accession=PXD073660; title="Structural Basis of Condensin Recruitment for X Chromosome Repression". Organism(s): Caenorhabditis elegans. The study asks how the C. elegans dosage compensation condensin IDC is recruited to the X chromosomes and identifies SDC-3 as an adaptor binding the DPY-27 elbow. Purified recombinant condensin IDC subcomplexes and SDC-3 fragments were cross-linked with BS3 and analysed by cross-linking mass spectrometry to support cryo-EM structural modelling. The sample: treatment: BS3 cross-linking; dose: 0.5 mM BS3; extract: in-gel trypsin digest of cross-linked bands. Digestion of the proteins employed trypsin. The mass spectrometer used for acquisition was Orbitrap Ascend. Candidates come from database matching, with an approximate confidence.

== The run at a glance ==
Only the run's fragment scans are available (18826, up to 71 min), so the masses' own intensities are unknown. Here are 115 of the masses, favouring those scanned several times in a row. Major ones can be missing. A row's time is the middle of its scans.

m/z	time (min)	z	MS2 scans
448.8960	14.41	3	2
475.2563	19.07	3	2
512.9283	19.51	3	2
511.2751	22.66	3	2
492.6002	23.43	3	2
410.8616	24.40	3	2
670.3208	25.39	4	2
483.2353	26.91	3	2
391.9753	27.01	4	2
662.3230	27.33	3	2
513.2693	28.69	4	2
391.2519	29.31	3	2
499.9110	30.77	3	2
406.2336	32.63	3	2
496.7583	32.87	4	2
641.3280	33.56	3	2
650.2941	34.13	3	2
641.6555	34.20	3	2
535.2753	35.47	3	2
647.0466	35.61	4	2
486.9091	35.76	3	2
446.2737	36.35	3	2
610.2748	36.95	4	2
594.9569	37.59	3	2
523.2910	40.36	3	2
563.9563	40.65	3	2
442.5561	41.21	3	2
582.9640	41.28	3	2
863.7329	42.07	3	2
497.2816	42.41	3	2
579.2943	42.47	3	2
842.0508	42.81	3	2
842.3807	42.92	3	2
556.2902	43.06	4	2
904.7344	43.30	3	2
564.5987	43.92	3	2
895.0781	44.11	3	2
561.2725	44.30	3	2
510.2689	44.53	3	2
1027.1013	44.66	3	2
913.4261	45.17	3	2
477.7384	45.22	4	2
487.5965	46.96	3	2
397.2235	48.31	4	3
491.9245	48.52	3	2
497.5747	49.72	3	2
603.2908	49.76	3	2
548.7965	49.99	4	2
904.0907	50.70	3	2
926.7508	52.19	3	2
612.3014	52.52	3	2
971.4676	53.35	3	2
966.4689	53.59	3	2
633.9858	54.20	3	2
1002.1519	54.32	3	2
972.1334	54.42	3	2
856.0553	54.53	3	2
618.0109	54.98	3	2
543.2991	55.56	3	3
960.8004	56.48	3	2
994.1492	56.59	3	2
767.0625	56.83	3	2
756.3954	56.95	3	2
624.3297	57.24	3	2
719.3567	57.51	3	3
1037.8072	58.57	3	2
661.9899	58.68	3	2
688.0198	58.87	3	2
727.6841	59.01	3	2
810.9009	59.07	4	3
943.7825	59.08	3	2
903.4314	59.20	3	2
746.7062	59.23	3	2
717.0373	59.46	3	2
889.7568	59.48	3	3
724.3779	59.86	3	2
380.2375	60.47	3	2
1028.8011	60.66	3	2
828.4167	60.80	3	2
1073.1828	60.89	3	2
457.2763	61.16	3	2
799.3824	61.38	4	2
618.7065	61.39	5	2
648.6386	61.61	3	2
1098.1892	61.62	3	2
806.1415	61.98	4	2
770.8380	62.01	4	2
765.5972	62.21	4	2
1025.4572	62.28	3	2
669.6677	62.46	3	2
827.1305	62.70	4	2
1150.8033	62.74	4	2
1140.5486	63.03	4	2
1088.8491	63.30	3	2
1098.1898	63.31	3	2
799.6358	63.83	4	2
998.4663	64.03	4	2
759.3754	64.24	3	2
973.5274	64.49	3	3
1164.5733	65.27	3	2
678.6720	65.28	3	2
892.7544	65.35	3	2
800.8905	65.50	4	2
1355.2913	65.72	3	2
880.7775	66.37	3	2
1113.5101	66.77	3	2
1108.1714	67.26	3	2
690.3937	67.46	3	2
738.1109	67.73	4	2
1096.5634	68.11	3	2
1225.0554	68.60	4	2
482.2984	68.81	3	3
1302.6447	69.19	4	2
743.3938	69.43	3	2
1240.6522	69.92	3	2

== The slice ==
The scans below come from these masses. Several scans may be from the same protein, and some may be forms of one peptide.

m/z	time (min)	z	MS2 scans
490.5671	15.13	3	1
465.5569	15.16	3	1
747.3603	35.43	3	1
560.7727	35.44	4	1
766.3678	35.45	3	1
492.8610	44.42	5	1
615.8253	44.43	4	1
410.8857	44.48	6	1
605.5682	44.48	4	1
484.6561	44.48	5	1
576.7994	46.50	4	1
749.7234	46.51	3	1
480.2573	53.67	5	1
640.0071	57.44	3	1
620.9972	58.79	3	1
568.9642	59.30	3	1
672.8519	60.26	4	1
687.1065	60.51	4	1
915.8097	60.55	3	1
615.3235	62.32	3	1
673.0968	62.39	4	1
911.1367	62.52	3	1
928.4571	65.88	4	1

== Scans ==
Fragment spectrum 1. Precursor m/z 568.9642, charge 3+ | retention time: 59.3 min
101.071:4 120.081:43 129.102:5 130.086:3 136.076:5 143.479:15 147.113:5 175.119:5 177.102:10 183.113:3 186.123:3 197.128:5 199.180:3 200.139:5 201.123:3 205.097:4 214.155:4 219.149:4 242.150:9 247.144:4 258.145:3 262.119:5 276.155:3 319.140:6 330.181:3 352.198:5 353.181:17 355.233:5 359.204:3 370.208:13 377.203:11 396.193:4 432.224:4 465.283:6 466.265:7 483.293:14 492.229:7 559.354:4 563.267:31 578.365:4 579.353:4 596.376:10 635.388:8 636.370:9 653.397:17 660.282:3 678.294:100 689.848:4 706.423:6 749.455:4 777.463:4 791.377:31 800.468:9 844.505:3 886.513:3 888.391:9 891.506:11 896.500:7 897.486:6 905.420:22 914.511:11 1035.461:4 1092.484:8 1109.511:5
Sequences that fit:
- QLQLLGFNIDADTEK 99%
Labelled peaks:
101.071,a1
120.081,F immonium
129.102,y1-18
130.086,y1-17
147.113,y1
177.102,internal GF-28
205.097,internal GF
214.155,a2
242.150,b2
258.145,y2-18
262.119,internal FN
276.155,y2
319.140,internal GFN
352.198,b3-18
353.181,b3-17
355.233,internal LQL
370.208,b3
377.203,y3
396.193,y7^2+
432.224,internal LGFN
465.283,b4-18
466.265,b4-17
483.293,b4
492.229,y4
563.267,y5
578.365,b5-18
579.353,b5-17
596.376,b5
635.388,b6-18
636.370,b6-17
653.397,b6
660.282,y6-18
678.294,y6
791.377,y7
800.468,b7
886.513,a8
888.391,y8-17
896.500,b8-18
897.486,b8-17
905.420,y8
914.511,b8
1035.461,y9-17
1092.484,y10-17
1109.511,y10

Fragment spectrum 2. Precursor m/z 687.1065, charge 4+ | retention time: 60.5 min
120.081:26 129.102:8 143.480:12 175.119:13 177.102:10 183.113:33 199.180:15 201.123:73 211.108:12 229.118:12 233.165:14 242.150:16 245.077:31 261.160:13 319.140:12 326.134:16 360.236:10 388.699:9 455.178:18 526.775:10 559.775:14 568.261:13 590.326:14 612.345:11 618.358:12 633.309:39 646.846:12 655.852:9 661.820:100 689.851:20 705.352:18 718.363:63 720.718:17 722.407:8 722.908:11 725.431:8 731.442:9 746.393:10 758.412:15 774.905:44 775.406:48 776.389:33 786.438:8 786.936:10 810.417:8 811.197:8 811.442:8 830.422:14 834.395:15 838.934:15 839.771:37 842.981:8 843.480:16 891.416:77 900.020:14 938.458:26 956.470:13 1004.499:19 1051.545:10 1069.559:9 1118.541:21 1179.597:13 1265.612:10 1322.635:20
Sequences that fit:
- EVDEINKQLQLLGFNIDADTEK(cam)R 75%
Labelled peaks:
120.081,F immonium
175.119,y1
201.123,a2
211.108,b2-18
229.118,b2
242.150,internal QL
245.077,internal DE
319.140,internal GFN
326.134,b3-18
360.236,y2
388.699,y6^2+
455.178,b4-18
559.775,y9^2+
568.261,b5-18
590.326,y4
633.309,y10^2+
646.846,b11-18^2+
655.852,b11^2+
661.820,y11^2+
705.352,y5
718.363,y12^2+
720.718,y18^3+
758.412,y19^3+
774.905,y13^2+
775.406,y13^2+ isotope
776.389,y6
830.422,y14-17^2+
838.934,y14^2+
839.771,y21^3+
891.416,y7
938.458,b8-18
956.470,b8
1004.499,y8
1051.545,b9-18
1069.559,b9
1118.541,y9
1179.597,b10-18
1265.612,y10
1322.635,y11

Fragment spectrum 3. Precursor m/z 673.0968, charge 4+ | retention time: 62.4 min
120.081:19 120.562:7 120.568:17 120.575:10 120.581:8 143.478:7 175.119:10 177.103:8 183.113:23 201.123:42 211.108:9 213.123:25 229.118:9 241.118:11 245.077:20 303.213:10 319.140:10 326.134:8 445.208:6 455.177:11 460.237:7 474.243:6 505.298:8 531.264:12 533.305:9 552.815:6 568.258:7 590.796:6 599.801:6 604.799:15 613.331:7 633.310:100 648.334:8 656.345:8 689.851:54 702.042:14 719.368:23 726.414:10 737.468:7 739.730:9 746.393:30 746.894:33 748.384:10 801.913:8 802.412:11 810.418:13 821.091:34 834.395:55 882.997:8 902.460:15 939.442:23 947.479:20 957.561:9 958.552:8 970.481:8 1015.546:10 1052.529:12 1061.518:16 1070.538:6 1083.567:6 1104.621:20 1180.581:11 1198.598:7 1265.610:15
Sequences that fit:
- EVDEIN(deam)KQLQLLGFNIDADTEKR 60%
- EVDEINKQ(deam)LQLLGFNIDADTEKR 35%
Labelled peaks, assuming the first:
120.081,F immonium
175.119,y1
201.123,a2
211.108,b2-18
229.118,b2
245.077,internal DE
303.213,y2
319.140,internal GFN
326.134,b3-18
455.177,b4-18
460.237,y12^3+
474.243,y8^2+
531.264,y9^2+
533.305,y4
568.258,b5-18
590.796,b10-18^2+
599.801,b10^2+
604.799,y10^2+
633.310,y11^2+
648.334,y5
656.345,b11^2+
689.851,y12^2+
702.042,y18^3+
719.368,y6
739.730,y19^3+
746.393,y13^2+
746.894,y13^2+ isotope
801.913,y14-17^2+
802.412,y14-17^2+ isotope
810.418,y14^2+
821.091,y21^3+
834.395,y7
939.442,b8-18
947.479,y8
1052.529,b9-18
1061.518,y9
1070.538,b9
1180.581,b10-18
1198.598,b10
1265.610,y11

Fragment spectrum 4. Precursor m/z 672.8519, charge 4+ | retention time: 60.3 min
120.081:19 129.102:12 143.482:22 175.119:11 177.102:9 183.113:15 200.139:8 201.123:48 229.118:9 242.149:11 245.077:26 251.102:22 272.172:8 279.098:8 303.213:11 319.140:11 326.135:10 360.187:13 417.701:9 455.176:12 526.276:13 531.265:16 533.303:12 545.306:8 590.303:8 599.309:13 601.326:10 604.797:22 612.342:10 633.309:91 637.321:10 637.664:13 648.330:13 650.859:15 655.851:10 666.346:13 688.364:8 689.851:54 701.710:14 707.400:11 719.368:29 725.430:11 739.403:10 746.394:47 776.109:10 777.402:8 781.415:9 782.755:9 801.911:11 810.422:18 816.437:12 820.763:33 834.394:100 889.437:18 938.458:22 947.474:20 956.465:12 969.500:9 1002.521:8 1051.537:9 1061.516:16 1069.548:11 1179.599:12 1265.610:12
Sequences that fit:
- EVDEINKQLQLLGFNIDADTEKR 99%
Labelled peaks:
120.081,F immonium
175.119,y1
201.123,a2
229.118,b2
242.149,internal QL
245.077,internal DE
303.213,y2
319.140,internal GFN
326.135,b3-18
360.187,y6^2+
417.701,y7^2+
455.176,b4-18
526.276,b9-18^2+
531.265,y9^2+
533.303,y4
590.303,b10-18^2+
599.309,b10^2+
604.797,y10^2+
633.309,y11^2+
648.330,y5
655.851,b11^2+
689.851,y12^2+
701.710,y18^3+
719.368,y6
739.403,y19^3+
746.394,y13^2+
801.911,y14-17^2+
810.422,y14^2+
820.763,y21^3+
834.394,y7
938.458,b8-18
947.474,y8
956.465,b8
1051.537,b9-18
1061.516,y9
1069.548,b9
1179.599,b10-18
1265.610,y11

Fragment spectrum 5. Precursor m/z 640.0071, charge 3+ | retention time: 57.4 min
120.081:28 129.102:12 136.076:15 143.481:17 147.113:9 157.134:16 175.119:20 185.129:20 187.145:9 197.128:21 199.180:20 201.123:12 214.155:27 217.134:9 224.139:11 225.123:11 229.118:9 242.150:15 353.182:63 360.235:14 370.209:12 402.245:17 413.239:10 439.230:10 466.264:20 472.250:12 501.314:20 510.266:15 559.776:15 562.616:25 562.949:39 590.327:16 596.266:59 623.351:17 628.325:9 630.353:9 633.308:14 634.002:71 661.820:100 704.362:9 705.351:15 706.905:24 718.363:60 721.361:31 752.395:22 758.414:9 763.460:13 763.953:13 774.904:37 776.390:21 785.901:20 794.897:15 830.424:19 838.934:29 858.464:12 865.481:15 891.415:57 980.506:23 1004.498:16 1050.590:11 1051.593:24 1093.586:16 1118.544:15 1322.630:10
Relative to scan 1, the neutral mass is about 213.13 Da heavier. The peaks in common include scan 1's b2 and b3. Shifted by that mass: scan 1's y1 to 360.235 (y2 here), y3 to 590.327 (y4 here), y4 to 705.351 (y5 here), y5 to 776.390 (y6 here), y6 to 891.415 (y7 here).
Sequences that fit:
- QLQLLGFNIDADTEK(cam)R 90%
Labelled peaks:
120.081,F immonium
175.119,y1
201.123,internal ID-28
214.155,a2
224.139,b2-18
225.123,b2-17
229.118,internal ID
242.150,b2
353.182,y5^2+
360.235,y2
370.209,b3
466.264,b4-17
472.250,y3-17
559.776,y9^2+
590.327,y4
633.308,y10^2+
634.002,precursor-18^3+
661.820,y11^2+
705.351,y5
718.363,y12^2+
774.904,y13^2+
776.390,y6
830.424,y14-17^2+
838.934,y14^2+
891.415,y7
1004.498,y8
1118.544,y9
1322.630,y11

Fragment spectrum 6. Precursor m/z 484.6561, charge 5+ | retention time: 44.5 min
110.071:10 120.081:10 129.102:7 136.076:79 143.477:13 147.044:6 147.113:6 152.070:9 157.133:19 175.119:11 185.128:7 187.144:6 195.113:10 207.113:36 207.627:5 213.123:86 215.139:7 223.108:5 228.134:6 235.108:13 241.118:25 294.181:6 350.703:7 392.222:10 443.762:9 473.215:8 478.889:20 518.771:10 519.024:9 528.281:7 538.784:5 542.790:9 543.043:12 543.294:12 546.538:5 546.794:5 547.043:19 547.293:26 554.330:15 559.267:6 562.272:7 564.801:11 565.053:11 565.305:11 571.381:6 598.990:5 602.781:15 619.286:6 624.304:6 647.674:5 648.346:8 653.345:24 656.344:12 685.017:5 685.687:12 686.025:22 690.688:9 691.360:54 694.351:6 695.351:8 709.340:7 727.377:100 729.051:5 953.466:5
Sequences that fit:
- YALNYQRPPLH(ox)IDKFDEKR 15%
- YALNYQRP(ox)PLHIDKFDEKR 10%
- YALNYQRPP(ox)LHIDKFDEKR 10%
Labelled peaks, assuming the first:
110.071,H immonium
120.081,F immonium
136.076,Y immonium
175.119,y1
207.113,a2
207.627,y3-18^2+
235.108,b2
562.272,internal NYQR
598.990,y14^3+
653.345,y15^3+
691.360,y16^3+
694.351,y5
729.051,y17^3+

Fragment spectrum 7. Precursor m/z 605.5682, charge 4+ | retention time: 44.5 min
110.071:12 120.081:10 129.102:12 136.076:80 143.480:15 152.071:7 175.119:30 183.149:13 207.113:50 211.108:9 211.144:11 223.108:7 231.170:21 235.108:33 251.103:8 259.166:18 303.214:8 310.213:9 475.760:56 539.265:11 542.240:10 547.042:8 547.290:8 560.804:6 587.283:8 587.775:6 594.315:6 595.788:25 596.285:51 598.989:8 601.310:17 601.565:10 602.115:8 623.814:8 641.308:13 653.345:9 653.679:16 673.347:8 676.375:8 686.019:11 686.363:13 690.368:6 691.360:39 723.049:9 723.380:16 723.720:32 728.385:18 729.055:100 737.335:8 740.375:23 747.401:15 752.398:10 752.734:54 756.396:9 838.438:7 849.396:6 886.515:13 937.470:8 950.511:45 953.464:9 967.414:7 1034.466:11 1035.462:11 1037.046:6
Sequences that fit:
- YALNYQRPP(ox)LHIDKFDEKR 30%
- YALNYQRP(ox)PLHIDKFDEKR 30%
- YALNYQRPPLH(ox)IDKFDEKR 5%
Labelled peaks, assuming the first:
110.071,H immonium
120.081,F immonium
136.076,Y immonium
175.119,y1
207.113,a2
211.108,internal PP(ox)
235.108,b2
303.214,y2
547.042,y17^4+
547.290,y17^4+ isotope
594.315,y9^2+
598.989,y14^3+
601.310,precursor-17^4+
601.565,precursor-17^4+ isotope
653.345,y15^3+
653.679,y15^3+ isotope
691.360,y16^3+
729.055,y17^3+
752.734,y18^3+
937.470,y7

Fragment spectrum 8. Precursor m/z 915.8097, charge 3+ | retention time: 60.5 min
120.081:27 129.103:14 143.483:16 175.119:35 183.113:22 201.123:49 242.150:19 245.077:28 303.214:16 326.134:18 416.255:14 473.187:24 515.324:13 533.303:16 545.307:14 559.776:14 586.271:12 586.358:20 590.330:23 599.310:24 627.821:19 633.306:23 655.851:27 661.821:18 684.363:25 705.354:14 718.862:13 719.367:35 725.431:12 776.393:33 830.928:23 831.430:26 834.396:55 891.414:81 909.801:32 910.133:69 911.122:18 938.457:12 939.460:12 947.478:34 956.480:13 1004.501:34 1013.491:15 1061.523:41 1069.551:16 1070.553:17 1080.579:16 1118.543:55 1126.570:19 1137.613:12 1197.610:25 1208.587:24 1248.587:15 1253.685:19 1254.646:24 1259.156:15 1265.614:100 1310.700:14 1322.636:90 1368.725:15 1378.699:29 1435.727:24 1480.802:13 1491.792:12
Sequences that fit:
- EVDEINKQLQLLGFNIDAD(cam)TEKR 35%
- EVDEINKQLQLLGFNIDADTE(cam)KR 25%
- EVDEINKQLQLLGFNID(cam)ADTEKR 10%
Labelled peaks, assuming the first:
120.081,F immonium
175.119,y1
201.123,a2
242.150,internal QL
245.077,internal DE
303.214,y2
326.134,b3-18
473.187,b4
533.303,y4
559.776,y9^2+
586.271,b5
599.310,b10^2+
633.306,y10^2+
655.851,b11^2+
661.821,y11^2+
705.354,y5
776.393,y6
891.414,y7
909.801,precursor-18^3+
910.133,precursor-17^3+
938.457,b8-18
939.460,b8-18 isotope
956.480,b8
1004.501,y8
1069.551,b9
1070.553,b9 isotope
1080.579,y18^2+
1118.543,y9
1197.610,b10
1248.587,y10-17
1259.156,y21^2+
1265.614,y10
1310.700,b11
1322.636,y11
1435.727,y12
1480.802,b13

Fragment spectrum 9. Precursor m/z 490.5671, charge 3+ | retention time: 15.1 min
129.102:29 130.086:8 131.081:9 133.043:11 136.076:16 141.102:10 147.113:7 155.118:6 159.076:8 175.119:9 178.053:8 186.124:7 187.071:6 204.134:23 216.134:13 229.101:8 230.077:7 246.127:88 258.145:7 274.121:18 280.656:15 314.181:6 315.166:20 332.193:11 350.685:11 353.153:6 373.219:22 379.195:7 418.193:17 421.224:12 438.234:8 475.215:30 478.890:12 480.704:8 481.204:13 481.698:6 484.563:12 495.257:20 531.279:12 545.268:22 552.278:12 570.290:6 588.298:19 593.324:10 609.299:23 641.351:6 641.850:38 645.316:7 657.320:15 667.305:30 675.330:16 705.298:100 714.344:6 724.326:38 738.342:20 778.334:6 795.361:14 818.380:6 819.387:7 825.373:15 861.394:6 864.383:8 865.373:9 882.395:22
Sequences that fit: none found

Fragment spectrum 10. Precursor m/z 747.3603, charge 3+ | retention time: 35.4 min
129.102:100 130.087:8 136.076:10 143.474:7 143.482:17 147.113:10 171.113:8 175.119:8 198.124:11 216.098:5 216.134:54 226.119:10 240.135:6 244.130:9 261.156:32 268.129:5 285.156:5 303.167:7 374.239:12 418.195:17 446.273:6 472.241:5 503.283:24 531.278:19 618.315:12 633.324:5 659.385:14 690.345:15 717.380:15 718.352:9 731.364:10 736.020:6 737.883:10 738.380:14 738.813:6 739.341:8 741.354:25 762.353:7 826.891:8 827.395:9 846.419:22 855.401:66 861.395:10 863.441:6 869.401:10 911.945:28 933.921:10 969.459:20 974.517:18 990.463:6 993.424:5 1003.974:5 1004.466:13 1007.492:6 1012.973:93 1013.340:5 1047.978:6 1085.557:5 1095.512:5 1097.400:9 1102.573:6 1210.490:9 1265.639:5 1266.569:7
Sequences that fit:
- SKSDIGSADNYQKEVDEINK 99%
Labelled peaks:
129.102,y1-18
130.087,y1-17
136.076,Y immonium
147.113,y1
171.113,internal IG
198.124,b2-18
216.098,internal GSA
216.134,b2
244.130,y2-17
261.156,y2
285.156,b3-18
303.167,b3
374.239,y3
418.195,b4
472.241,internal KEVD
503.283,y4
531.278,b5
618.315,y5
633.324,y10^2+
690.345,y11^2+
717.380,y6
718.352,y19^3+
739.341,y12-17^2+
741.354,precursor-18^3+
762.353,b14^2+
826.891,y14^2+
827.395,y14^2+ isotope
846.419,y7
855.401,y15^2+
861.395,b9
869.401,b16^2+
911.945,y16^2+
933.921,b17^2+
969.459,y17^2+
974.517,y8
990.463,b18^2+
1003.974,y18-18^2+
1004.466,y18-17^2+
1012.973,y18^2+
1085.557,y9-17
1102.573,y9
1265.639,y10
1266.569,b12

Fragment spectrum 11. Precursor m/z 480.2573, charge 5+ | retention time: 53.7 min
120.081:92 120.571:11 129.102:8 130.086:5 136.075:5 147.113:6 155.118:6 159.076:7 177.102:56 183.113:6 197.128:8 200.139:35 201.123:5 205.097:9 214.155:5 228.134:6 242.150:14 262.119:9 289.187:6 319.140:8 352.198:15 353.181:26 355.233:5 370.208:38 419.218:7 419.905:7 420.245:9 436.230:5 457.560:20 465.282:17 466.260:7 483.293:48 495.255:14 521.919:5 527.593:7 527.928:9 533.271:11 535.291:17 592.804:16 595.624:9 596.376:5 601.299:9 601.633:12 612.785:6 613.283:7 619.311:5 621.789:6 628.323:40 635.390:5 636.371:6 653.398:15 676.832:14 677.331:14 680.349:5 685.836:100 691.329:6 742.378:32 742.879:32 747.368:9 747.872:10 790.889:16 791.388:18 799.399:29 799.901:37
Relative to scan 5, this peptide measures about 479.25 Da heavier. Shared peaks include scan 5's b2 and b3. Shifted by that mass, divided by the ion's charge: that scan's y5^2+ to 592.804 (y10^2+ here), y9^2+ to 799.399 (y14^2+ here).
Sequences that fit:
- QLQLLGFNIDADTEKREHAAK 99%
Labelled peaks:
120.081,F immonium
129.102,y1-18
130.086,y1-17
147.113,y1
177.102,internal GF-28
200.139,y2-18
201.123,y2-17
205.097,internal GF
214.155,a2
228.134,internal NI
242.150,b2
262.119,internal FN
289.187,y3
319.140,internal GFN
352.198,b3-18
353.181,b3-17
355.233,internal LQL
370.208,b3
419.218,y11^3+
420.245,y7^2+
457.560,y12^3+
465.282,b4-18
483.293,b4
495.255,y13^3+
533.271,y14^3+
535.291,y9^2+
592.804,y10^2+
596.376,b5
601.299,y16^3+
601.633,y16^3+ isotope
619.311,y11-18^2+
628.323,y11^2+
635.390,b6-18
636.371,b6-17
653.398,b6
676.832,y12-18^2+
677.331,y12-18^2+ isotope
685.836,y12^2+
742.378,y13^2+
742.879,y13^2+ isotope
790.889,y14-17^2+
791.388,y14-17^2+ isotope
799.399,y14^2+
799.901,y14^2+ isotope

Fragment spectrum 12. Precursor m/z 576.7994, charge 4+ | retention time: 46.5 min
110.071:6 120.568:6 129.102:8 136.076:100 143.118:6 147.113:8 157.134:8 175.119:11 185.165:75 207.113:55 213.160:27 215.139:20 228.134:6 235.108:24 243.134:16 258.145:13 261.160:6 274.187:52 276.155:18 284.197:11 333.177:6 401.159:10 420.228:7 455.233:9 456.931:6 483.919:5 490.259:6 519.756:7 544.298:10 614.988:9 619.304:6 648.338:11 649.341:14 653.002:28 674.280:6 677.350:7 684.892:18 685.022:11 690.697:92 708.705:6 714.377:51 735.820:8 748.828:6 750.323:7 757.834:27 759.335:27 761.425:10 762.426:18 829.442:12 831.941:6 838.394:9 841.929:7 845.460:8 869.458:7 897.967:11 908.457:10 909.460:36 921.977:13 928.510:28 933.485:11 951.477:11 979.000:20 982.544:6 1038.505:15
Sequences that fit:
- YALNYQRPPLHIDK(cam)FDEK 30%
- YALNYQRPPLHID(cam)KFDEK 30%
- YALNYQRPPLHIDKFD(cam)EK 15%
Labelled peaks, assuming the first:
110.071,H immonium
129.102,y1-18
136.076,Y immonium
147.113,y1
207.113,a2
228.134,internal LN
235.108,b2
258.145,y2-18
276.155,y2
455.233,b7^2+
614.988,y14^3+
653.002,y15^3+
677.350,b11^2+
690.697,y16^3+
714.377,y17^3+
761.425,internal PLHIDK(cam)
831.941,y13-17^2+
838.394,y6
909.460,b7
921.977,y14^2+
951.477,y7
979.000,y15^2+

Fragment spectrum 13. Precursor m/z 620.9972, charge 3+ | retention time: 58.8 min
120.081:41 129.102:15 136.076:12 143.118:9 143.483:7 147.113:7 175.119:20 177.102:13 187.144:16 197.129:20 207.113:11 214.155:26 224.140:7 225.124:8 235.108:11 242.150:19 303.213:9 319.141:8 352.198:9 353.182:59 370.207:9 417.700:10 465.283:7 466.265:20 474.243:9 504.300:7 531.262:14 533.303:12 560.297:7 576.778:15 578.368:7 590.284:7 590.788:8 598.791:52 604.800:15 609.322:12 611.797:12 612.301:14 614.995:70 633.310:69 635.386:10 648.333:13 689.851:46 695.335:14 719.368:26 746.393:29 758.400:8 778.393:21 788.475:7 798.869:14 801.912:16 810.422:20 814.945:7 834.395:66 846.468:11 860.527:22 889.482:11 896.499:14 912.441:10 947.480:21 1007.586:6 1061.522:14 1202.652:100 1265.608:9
Against scan 5, the neutral mass is about 57.03 Da lighter. Shared peaks include that scan's b2, b3 and y1. Shifted by that mass: that scan's y2 to 303.213, y4 to 533.303, y5 to 648.333, y6 to 719.368, y7 to 834.395.
Sequences that fit:
- QLQLLGFNIDADTEKR 99%
Labelled peaks:
120.081,F immonium
175.119,y1
214.155,a2
224.140,b2-18
225.124,b2-17
242.150,b2
303.213,y2
319.141,internal GFN
352.198,b3-18
353.182,b3-17
370.207,b3
417.700,y7^2+
465.283,b4-18
466.265,b4-17
474.243,y8^2+
531.262,y9^2+
533.303,y4
578.368,b5-18
604.800,y10^2+
614.995,precursor-18^3+
633.310,y11^2+
635.386,b6-18
648.333,y5
689.851,y12^2+
719.368,y6
746.393,y13^2+
801.912,y14-17^2+
810.422,y14^2+
834.395,y7
896.499,b8-18
947.480,y8
1061.522,y9
1265.608,y11

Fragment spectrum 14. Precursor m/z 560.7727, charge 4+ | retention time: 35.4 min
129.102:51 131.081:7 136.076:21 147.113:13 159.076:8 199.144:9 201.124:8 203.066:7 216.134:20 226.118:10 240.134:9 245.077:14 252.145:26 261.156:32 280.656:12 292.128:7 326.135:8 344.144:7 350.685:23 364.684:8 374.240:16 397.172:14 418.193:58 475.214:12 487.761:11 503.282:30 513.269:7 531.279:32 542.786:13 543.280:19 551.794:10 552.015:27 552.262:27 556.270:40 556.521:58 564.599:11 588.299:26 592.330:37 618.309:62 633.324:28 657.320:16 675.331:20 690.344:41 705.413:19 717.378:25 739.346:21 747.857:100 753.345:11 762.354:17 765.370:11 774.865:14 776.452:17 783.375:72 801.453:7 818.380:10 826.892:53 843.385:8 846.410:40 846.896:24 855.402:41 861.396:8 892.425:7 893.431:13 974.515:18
The same neutral mass as scan 10, at another charge and at about the same time. Recurring here: scan 10's y4, y5, y6, y8, y10^2+, y11^2+, y14^2+ and y15^2+.
Sequences that fit:
- SKSDIGSADNYQKEVDEINK 99%
Labelled peaks:
129.102,y1-18
131.081,y2^2+
136.076,Y immonium
147.113,y1
159.076,internal SA
203.066,internal SD
216.134,b2
245.077,internal DE
252.145,y4^2+
261.156,y2
292.128,internal YQ
326.135,internal EVD-18
344.144,internal EVD
364.684,b8-18^2+
374.240,y3
418.193,b4
487.761,y8^2+
503.282,y4
513.269,b5-18
531.279,b5
542.786,y9-18^2+
543.280,y9-17^2+
551.794,y9^2+
556.270,precursor-18^4+
556.521,precursor-17^4+
588.299,b6
618.309,y5
633.324,y10^2+
657.320,b7-18
675.331,b7
690.344,y11^2+
717.378,y6
739.346,y12-17^2+
747.857,y12^2+
753.345,b14-18^2+
762.354,b14^2+
774.865,y13-17^2+
783.375,y13^2+
818.380,y14-17^2+
826.892,y14^2+
843.385,b9-18
846.896,y15-17^2+
855.402,y15^2+
861.396,b9
974.515,y8

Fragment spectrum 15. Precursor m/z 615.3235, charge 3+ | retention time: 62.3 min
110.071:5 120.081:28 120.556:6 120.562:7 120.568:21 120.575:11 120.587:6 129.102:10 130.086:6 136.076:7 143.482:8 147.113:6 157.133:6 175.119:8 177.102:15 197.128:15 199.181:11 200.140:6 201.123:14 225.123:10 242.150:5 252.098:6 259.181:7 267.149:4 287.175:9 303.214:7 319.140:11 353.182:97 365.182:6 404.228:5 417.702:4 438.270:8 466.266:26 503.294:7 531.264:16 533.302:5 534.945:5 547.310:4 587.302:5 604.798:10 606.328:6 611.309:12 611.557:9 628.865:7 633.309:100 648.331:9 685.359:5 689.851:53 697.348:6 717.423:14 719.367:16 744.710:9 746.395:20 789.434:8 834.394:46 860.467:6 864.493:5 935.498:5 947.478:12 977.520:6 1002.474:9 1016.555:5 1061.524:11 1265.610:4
Against scan 13, the neutral mass is about 17.02 Da lighter. The peaks in common include that scan's y8, y9, y9^2+, y10^2+, y11, y11^2+, y12^2+ and y13^2+. Moved by the same mass: scan 13's b2 to 225.123, b3 to 353.182.
Sequences that fit:
- (pyro)-QLQLLGFNIDADTEKR 99%
Labelled peaks:
120.081,F immonium
175.119,y1
197.128,a2
225.123,b2
242.150,internal LQ
303.214,y2
319.140,internal GFN
353.182,b3
417.702,y7^2+
438.270,a4
466.266,b4
531.264,y9^2+
533.302,y4
604.798,y10^2+
633.309,y11^2+
648.331,y5
689.851,y12^2+
719.367,y6
746.395,y13^2+
834.394,y7
947.478,y8
1061.524,y9
1265.610,y11

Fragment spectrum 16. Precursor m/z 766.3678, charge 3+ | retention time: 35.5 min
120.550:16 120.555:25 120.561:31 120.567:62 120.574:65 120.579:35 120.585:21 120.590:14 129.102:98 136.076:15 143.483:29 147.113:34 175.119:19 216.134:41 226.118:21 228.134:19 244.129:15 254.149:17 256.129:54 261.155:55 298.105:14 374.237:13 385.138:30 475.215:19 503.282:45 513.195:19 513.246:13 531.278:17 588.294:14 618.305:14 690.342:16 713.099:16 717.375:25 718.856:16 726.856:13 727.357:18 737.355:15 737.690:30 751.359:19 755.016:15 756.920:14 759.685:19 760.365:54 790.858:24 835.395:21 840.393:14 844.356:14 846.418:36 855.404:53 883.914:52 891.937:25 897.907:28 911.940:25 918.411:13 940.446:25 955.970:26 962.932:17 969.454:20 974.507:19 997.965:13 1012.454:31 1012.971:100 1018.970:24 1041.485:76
Sequences that fit: unidentified

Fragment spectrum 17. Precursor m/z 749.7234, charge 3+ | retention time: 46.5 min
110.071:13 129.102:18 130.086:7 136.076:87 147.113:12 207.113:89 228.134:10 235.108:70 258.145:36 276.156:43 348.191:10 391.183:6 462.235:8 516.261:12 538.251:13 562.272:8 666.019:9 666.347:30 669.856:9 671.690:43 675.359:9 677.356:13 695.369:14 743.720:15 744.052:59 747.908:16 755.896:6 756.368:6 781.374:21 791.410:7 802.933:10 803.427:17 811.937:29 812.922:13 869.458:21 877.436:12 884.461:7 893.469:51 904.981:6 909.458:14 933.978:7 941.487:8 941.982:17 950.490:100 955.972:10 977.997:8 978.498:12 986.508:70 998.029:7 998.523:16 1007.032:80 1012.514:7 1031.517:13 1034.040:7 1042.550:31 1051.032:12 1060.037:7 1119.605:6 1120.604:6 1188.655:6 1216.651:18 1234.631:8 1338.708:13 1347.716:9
Sequences that fit:
- YALNYQRPPLHIDKFDEK 99%
Labelled peaks:
110.071,H immonium
129.102,y1-18
130.086,y1-17
136.076,Y immonium
147.113,y1
207.113,a2
228.134,internal LN
235.108,b2
258.145,y2-18
276.156,y2
348.191,b3
391.183,y3
462.235,b4
516.261,y8^2+
538.251,y4
562.272,internal NYQR
666.347,y5
669.856,y11^2+
671.690,y16^3+
677.356,b11^2+
695.369,y17^3+
743.720,precursor-18^3+
744.052,precursor-17^3+
747.908,y12^2+
781.374,y6
791.410,b13^2+
802.933,y13-18^2+
803.427,y13-17^2+
811.937,y13^2+
877.436,y7-17
884.461,y14-18^2+
893.469,y14^2+
909.458,b7
941.487,y15-18^2+
941.982,y15-17^2+
950.490,y15^2+
977.997,b16-17^2+
978.498,b16-17^2+ isotope
986.508,b16^2+
998.029,y16-18^2+
998.523,y16-17^2+
1007.032,y16^2+
1031.517,y8
1034.040,y17-17^2+
1042.550,y17^2+
1051.032,b17^2+
1188.655,a10
1216.651,b10
1338.708,y11

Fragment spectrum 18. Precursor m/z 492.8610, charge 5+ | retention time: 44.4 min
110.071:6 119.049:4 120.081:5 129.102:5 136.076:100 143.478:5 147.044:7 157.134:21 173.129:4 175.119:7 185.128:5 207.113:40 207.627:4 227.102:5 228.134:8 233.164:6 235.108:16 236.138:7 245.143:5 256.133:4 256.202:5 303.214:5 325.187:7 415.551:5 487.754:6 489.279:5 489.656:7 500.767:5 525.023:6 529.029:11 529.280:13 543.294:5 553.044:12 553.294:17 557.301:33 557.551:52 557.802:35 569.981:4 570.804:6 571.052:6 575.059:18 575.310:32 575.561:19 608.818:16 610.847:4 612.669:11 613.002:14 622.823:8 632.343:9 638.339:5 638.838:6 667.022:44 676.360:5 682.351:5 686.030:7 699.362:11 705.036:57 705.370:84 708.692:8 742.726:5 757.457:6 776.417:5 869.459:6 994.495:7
Sequences that fit:
- YALNYQRPPLHIDKFDE(cam)KR 45%
- YALNYQRPPLHIDKFDEK(cam)R 20%
Labelled peaks, assuming the first:
110.071,H immonium
120.081,F immonium
136.076,Y immonium
175.119,y1
207.113,a2
235.108,b2
236.138,y3-18^2+
245.143,y3^2+
303.214,y2
415.551,y9^3+
489.279,y3
569.981,y13^3+
612.669,y14^3+
613.002,y14^3+ isotope
622.823,y9^2+
667.022,y15^3+
705.036,y16^3+
705.370,y16^3+ isotope
742.726,y17^3+
776.417,y12^2+
994.495,y7

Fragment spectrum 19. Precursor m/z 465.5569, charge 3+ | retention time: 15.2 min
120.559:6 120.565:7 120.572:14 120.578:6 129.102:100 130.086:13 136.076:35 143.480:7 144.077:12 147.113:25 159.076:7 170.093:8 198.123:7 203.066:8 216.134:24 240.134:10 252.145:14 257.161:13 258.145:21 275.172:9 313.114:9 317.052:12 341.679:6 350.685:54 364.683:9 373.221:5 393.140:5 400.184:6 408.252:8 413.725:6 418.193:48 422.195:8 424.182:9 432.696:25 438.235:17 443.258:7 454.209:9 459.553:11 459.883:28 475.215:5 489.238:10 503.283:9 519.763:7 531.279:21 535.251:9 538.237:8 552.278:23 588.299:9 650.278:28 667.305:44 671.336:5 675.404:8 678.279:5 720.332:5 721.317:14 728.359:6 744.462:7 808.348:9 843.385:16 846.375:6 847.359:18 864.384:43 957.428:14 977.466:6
Relative to scan 10, this peptide measures about 845.41 Da lighter. The peaks in common include scan 10's b2, b4, b5 and y1. Shifted by that mass, divided by the ion's charge: scan 10's y15^2+ to 432.696 (y8^2+ here), y16^2+ to 489.238 (y9^2+ here).
Sequences that fit:
- SKSDIGS(-h2o)ADNYQK 80%
Labelled peaks:
129.102,y1-18
130.086,y1-17
136.076,Y immonium
147.113,y1
198.123,b2-18
203.066,internal SD
216.134,b2
240.134,internal IGS(-h2o)
257.161,y2-18
258.145,y2-17
275.172,y2
313.114,internal GS(-h2o)AD
364.683,b8^2+
393.140,internal DNY
400.184,b4-18
418.193,b4
422.195,b9^2+
424.182,y8-17^2+
432.696,y8^2+
438.235,y3
459.553,precursor-18^3+
459.883,precursor-17^3+
489.238,y9^2+
503.283,a5
531.279,b5
535.251,y4-17
538.237,y10-17^2+
552.278,y4
588.299,b6
650.278,y5-17
667.305,y5
720.332,y6-18
721.317,y6-17
728.359,b8
843.385,b9
846.375,y8-18
847.359,y8-17
864.384,y8
957.428,b10
977.466,y9

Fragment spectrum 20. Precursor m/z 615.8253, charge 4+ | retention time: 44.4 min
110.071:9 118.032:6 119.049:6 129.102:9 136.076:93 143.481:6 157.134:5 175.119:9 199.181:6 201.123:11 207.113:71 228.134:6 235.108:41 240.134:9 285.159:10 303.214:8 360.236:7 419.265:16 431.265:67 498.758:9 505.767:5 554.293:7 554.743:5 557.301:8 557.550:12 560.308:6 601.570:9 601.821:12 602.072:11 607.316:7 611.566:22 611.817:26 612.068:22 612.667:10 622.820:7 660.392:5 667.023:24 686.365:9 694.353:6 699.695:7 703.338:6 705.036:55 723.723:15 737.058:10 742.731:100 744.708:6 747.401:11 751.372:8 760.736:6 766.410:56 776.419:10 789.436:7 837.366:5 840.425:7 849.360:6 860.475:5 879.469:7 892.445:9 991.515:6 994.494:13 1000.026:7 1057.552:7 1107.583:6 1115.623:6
Sequences that fit:
- YALNYQRPPLHIDKFDEK(cam)R 25%
- YALNYQRPPLHIDK(cam)FDEKR 25%
- YALNYQRPPLHIDKFD(cam)EKR 10%
- YALNYQRPPLHIDKFDE(cam)KR 10%
Labelled peaks, assuming the first:
110.071,H immonium
136.076,Y immonium
175.119,y1
207.113,a2
228.134,internal LN
235.108,b2
360.236,y2
554.293,y8^2+
557.301,y17^4+
557.550,y17^4+ isotope
611.566,precursor-17^4+
611.817,precursor-17^4+ isotope
612.068,precursor-17^4+ 2nd isotope
612.667,y14^3+
622.820,y9^2+
667.023,y15^3+
705.036,y16^3+
742.731,y17^3+
751.372,y5
766.410,y18^3+
776.419,y12^2+
879.469,y6
991.515,y15-17^2+
994.494,y7
1000.026,y15^2+
1107.583,y8

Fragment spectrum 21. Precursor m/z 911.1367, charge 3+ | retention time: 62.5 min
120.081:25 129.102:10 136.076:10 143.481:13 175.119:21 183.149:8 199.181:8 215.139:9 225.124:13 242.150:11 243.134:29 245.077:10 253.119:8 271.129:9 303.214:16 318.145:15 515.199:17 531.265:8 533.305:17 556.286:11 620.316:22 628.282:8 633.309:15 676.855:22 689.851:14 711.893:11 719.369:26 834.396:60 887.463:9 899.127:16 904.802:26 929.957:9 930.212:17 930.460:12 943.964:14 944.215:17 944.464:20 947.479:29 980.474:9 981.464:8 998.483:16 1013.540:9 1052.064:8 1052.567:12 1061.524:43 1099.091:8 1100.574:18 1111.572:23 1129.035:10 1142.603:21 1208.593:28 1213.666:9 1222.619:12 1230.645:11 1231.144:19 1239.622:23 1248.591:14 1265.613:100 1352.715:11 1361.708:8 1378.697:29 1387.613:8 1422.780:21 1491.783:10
Against scan 4, the neutral mass is about 43.01 Da heavier. Shared peaks include that scan's y6, y7, y8, y9, y9^2+, y11, y11^2+ and y12^2+.
Sequences that fit:
- (carb)-EVDEINKQLQLLGFNIDADTEKR 85%
Labelled peaks:
120.081,F immonium
175.119,y1
215.139,internal EI-28
225.124,internal EI-18
242.150,internal QL
243.134,internal EI
245.077,internal DE
303.214,y2
531.265,y9^2+
533.305,y4
633.309,y11^2+
689.851,y12^2+
719.369,y6
834.396,y7
930.460,y8-17
947.479,y8
981.464,b8-18
1052.064,y18^2+
1052.567,y18^2+ isotope
1061.524,y9
1208.593,y10
1230.645,y21^2+
1231.144,y21^2+ isotope
1248.591,y11-17
1265.613,y11
1378.697,y12
1491.783,y13

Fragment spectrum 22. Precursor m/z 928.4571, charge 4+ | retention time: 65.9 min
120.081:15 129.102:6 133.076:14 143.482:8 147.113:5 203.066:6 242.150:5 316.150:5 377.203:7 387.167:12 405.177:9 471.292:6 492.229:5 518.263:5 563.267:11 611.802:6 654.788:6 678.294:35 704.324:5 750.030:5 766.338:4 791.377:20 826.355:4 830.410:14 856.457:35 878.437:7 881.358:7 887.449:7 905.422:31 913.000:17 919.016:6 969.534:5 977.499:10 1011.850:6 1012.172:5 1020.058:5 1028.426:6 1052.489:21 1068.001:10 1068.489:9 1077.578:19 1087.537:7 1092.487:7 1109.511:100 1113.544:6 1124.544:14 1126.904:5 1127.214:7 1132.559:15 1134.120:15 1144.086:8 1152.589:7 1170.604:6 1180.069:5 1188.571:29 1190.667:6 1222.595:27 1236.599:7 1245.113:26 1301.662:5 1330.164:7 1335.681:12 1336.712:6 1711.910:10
Relative to scan 1, the neutral mass is about 2005.93 Da heavier. Shared peaks include that scan's y1, y3, y4, y5, y6, y7, y8 and y10.
Sequences that fit:
- SDIGSADNYQKEVDEINKQLQLLGFNIDADTEK 99%
Labelled peaks:
120.081,F immonium
129.102,y1-18
147.113,y1
203.066,b2
242.150,internal QL
316.150,b3
377.203,y3
492.229,y4
563.267,y5
611.802,y11^2+
654.788,b12^2+
678.294,y6
704.324,b13^2+
750.030,b20^3+
791.377,y7
826.355,b15^2+
830.410,b22^3+
905.422,y8
1011.850,b27^3+
1052.489,y9
1068.001,b19^2+
1092.487,y10-17
1109.511,y10
1113.544,y29^3+
1124.544,b20^2+
1132.559,y30^3+
1144.086,y20-17^2+
1152.589,y20^2+
1188.571,b21^2+
1222.595,y11
1236.599,b22-17^2+
1245.113,b22^2+
1301.662,b23^2+
1330.164,b24^2+
1335.681,y12

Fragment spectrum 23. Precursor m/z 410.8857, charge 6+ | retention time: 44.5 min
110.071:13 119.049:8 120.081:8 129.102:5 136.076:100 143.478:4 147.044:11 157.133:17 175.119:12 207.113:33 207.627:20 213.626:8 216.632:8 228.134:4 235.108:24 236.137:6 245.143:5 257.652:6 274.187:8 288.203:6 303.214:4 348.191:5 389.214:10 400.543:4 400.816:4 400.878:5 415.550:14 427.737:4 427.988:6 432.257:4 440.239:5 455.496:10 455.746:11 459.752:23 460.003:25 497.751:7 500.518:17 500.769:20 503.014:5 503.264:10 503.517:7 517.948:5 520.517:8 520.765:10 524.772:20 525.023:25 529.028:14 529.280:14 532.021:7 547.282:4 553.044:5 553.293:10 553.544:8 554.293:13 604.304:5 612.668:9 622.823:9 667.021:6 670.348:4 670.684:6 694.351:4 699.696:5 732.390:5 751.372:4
Sequences that fit:
- YALNYQRPPLHIDK(cam)FDEKR 45%
- YALNYQRPPLHIDKFD(cam)EKR 20%
Labelled peaks, assuming the first:
110.071,H immonium
120.081,F immonium
136.076,Y immonium
175.119,y1
207.113,a2
207.627,y3-18^2+
216.632,y3^2+
228.134,internal LN
235.108,b2
303.214,y2
348.191,b3
415.550,y9^3+
432.257,y3
440.239,y6^2+
497.751,y7^2+
517.948,y12^3+
547.282,y4
554.293,y8^2+
612.668,y14^3+
622.823,y9^2+
667.021,y15^3+
694.351,y5

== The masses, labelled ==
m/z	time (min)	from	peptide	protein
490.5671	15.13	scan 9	not assigned	-
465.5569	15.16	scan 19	SKSDIGS(-h2o)ADNYQK (uncertain)	mix-1, if the peptide is right
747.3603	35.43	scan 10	SKSDIGSADNYQKEVDEINK	mix-1
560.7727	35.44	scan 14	SKSDIGSADNYQKEVDEINK	mix-1
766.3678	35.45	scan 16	not assigned	-
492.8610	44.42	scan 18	YALNYQRPPLHIDKFDE(cam)KR (only a guess)	mix-1, if the peptide is right
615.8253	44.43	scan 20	YALNYQRPPLHIDKFDEK(cam)R (only a guess)	mix-1, if the peptide is right
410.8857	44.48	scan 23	YALNYQRPPLHIDK(cam)FDEKR (only a guess)	mix-1, if the peptide is right
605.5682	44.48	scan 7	YALNYQRPP(ox)LHIDKFDEKR (only a guess)	mix-1, if the peptide is right
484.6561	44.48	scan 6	YALNYQRPPLH(ox)IDKFDEKR (only a guess)	mix-1, if the peptide is right
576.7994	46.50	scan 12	YALNYQRPPLHIDK(cam)FDEK (only a guess)	mix-1, if the peptide is right
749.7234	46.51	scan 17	YALNYQRPPLHIDKFDEK	mix-1
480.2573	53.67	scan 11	QLQLLGFNIDADTEKREHAAK	mix-1
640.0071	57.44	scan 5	QLQLLGFNIDADTEK(cam)R	mix-1
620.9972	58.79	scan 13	QLQLLGFNIDADTEKR	mix-1
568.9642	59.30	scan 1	QLQLLGFNIDADTEK	mix-1
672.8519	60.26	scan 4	EVDEINKQLQLLGFNIDADTEKR	mix-1
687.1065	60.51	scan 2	EVDEINKQLQLLGFNIDADTEK(cam)R (uncertain)	mix-1, if the peptide is right
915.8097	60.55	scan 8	EVDEINKQLQLLGFNIDAD(cam)TEKR (only a guess)	mix-1, if the peptide is right
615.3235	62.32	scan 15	(pyro)-QLQLLGFNIDADTEKR	mix-1
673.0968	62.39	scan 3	EVDEIN(deam)KQLQLLGFNIDADTEKR (site uncertain)	mix-1
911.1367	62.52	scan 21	(carb)-EVDEINKQLQLLGFNIDADTEKR	mix-1
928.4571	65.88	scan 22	SDIGSADNYQKEVDEINKQLQLLGFNIDADTEK	mix-1

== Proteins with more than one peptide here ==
- Scans 1, 3, 4, 5, 10, 11, 13, 14, 15, 17, 21 and 22: 7 peptides of Mitotic chromosome and X-chromosome-associated protein mix-1 (mix-1, Q09591). These scans cover residues 443-483 and 507-524 of its 1244 residues. Scans 2, 6, 7, 8, 12, 18, 19, 20 and 23 may belong here too.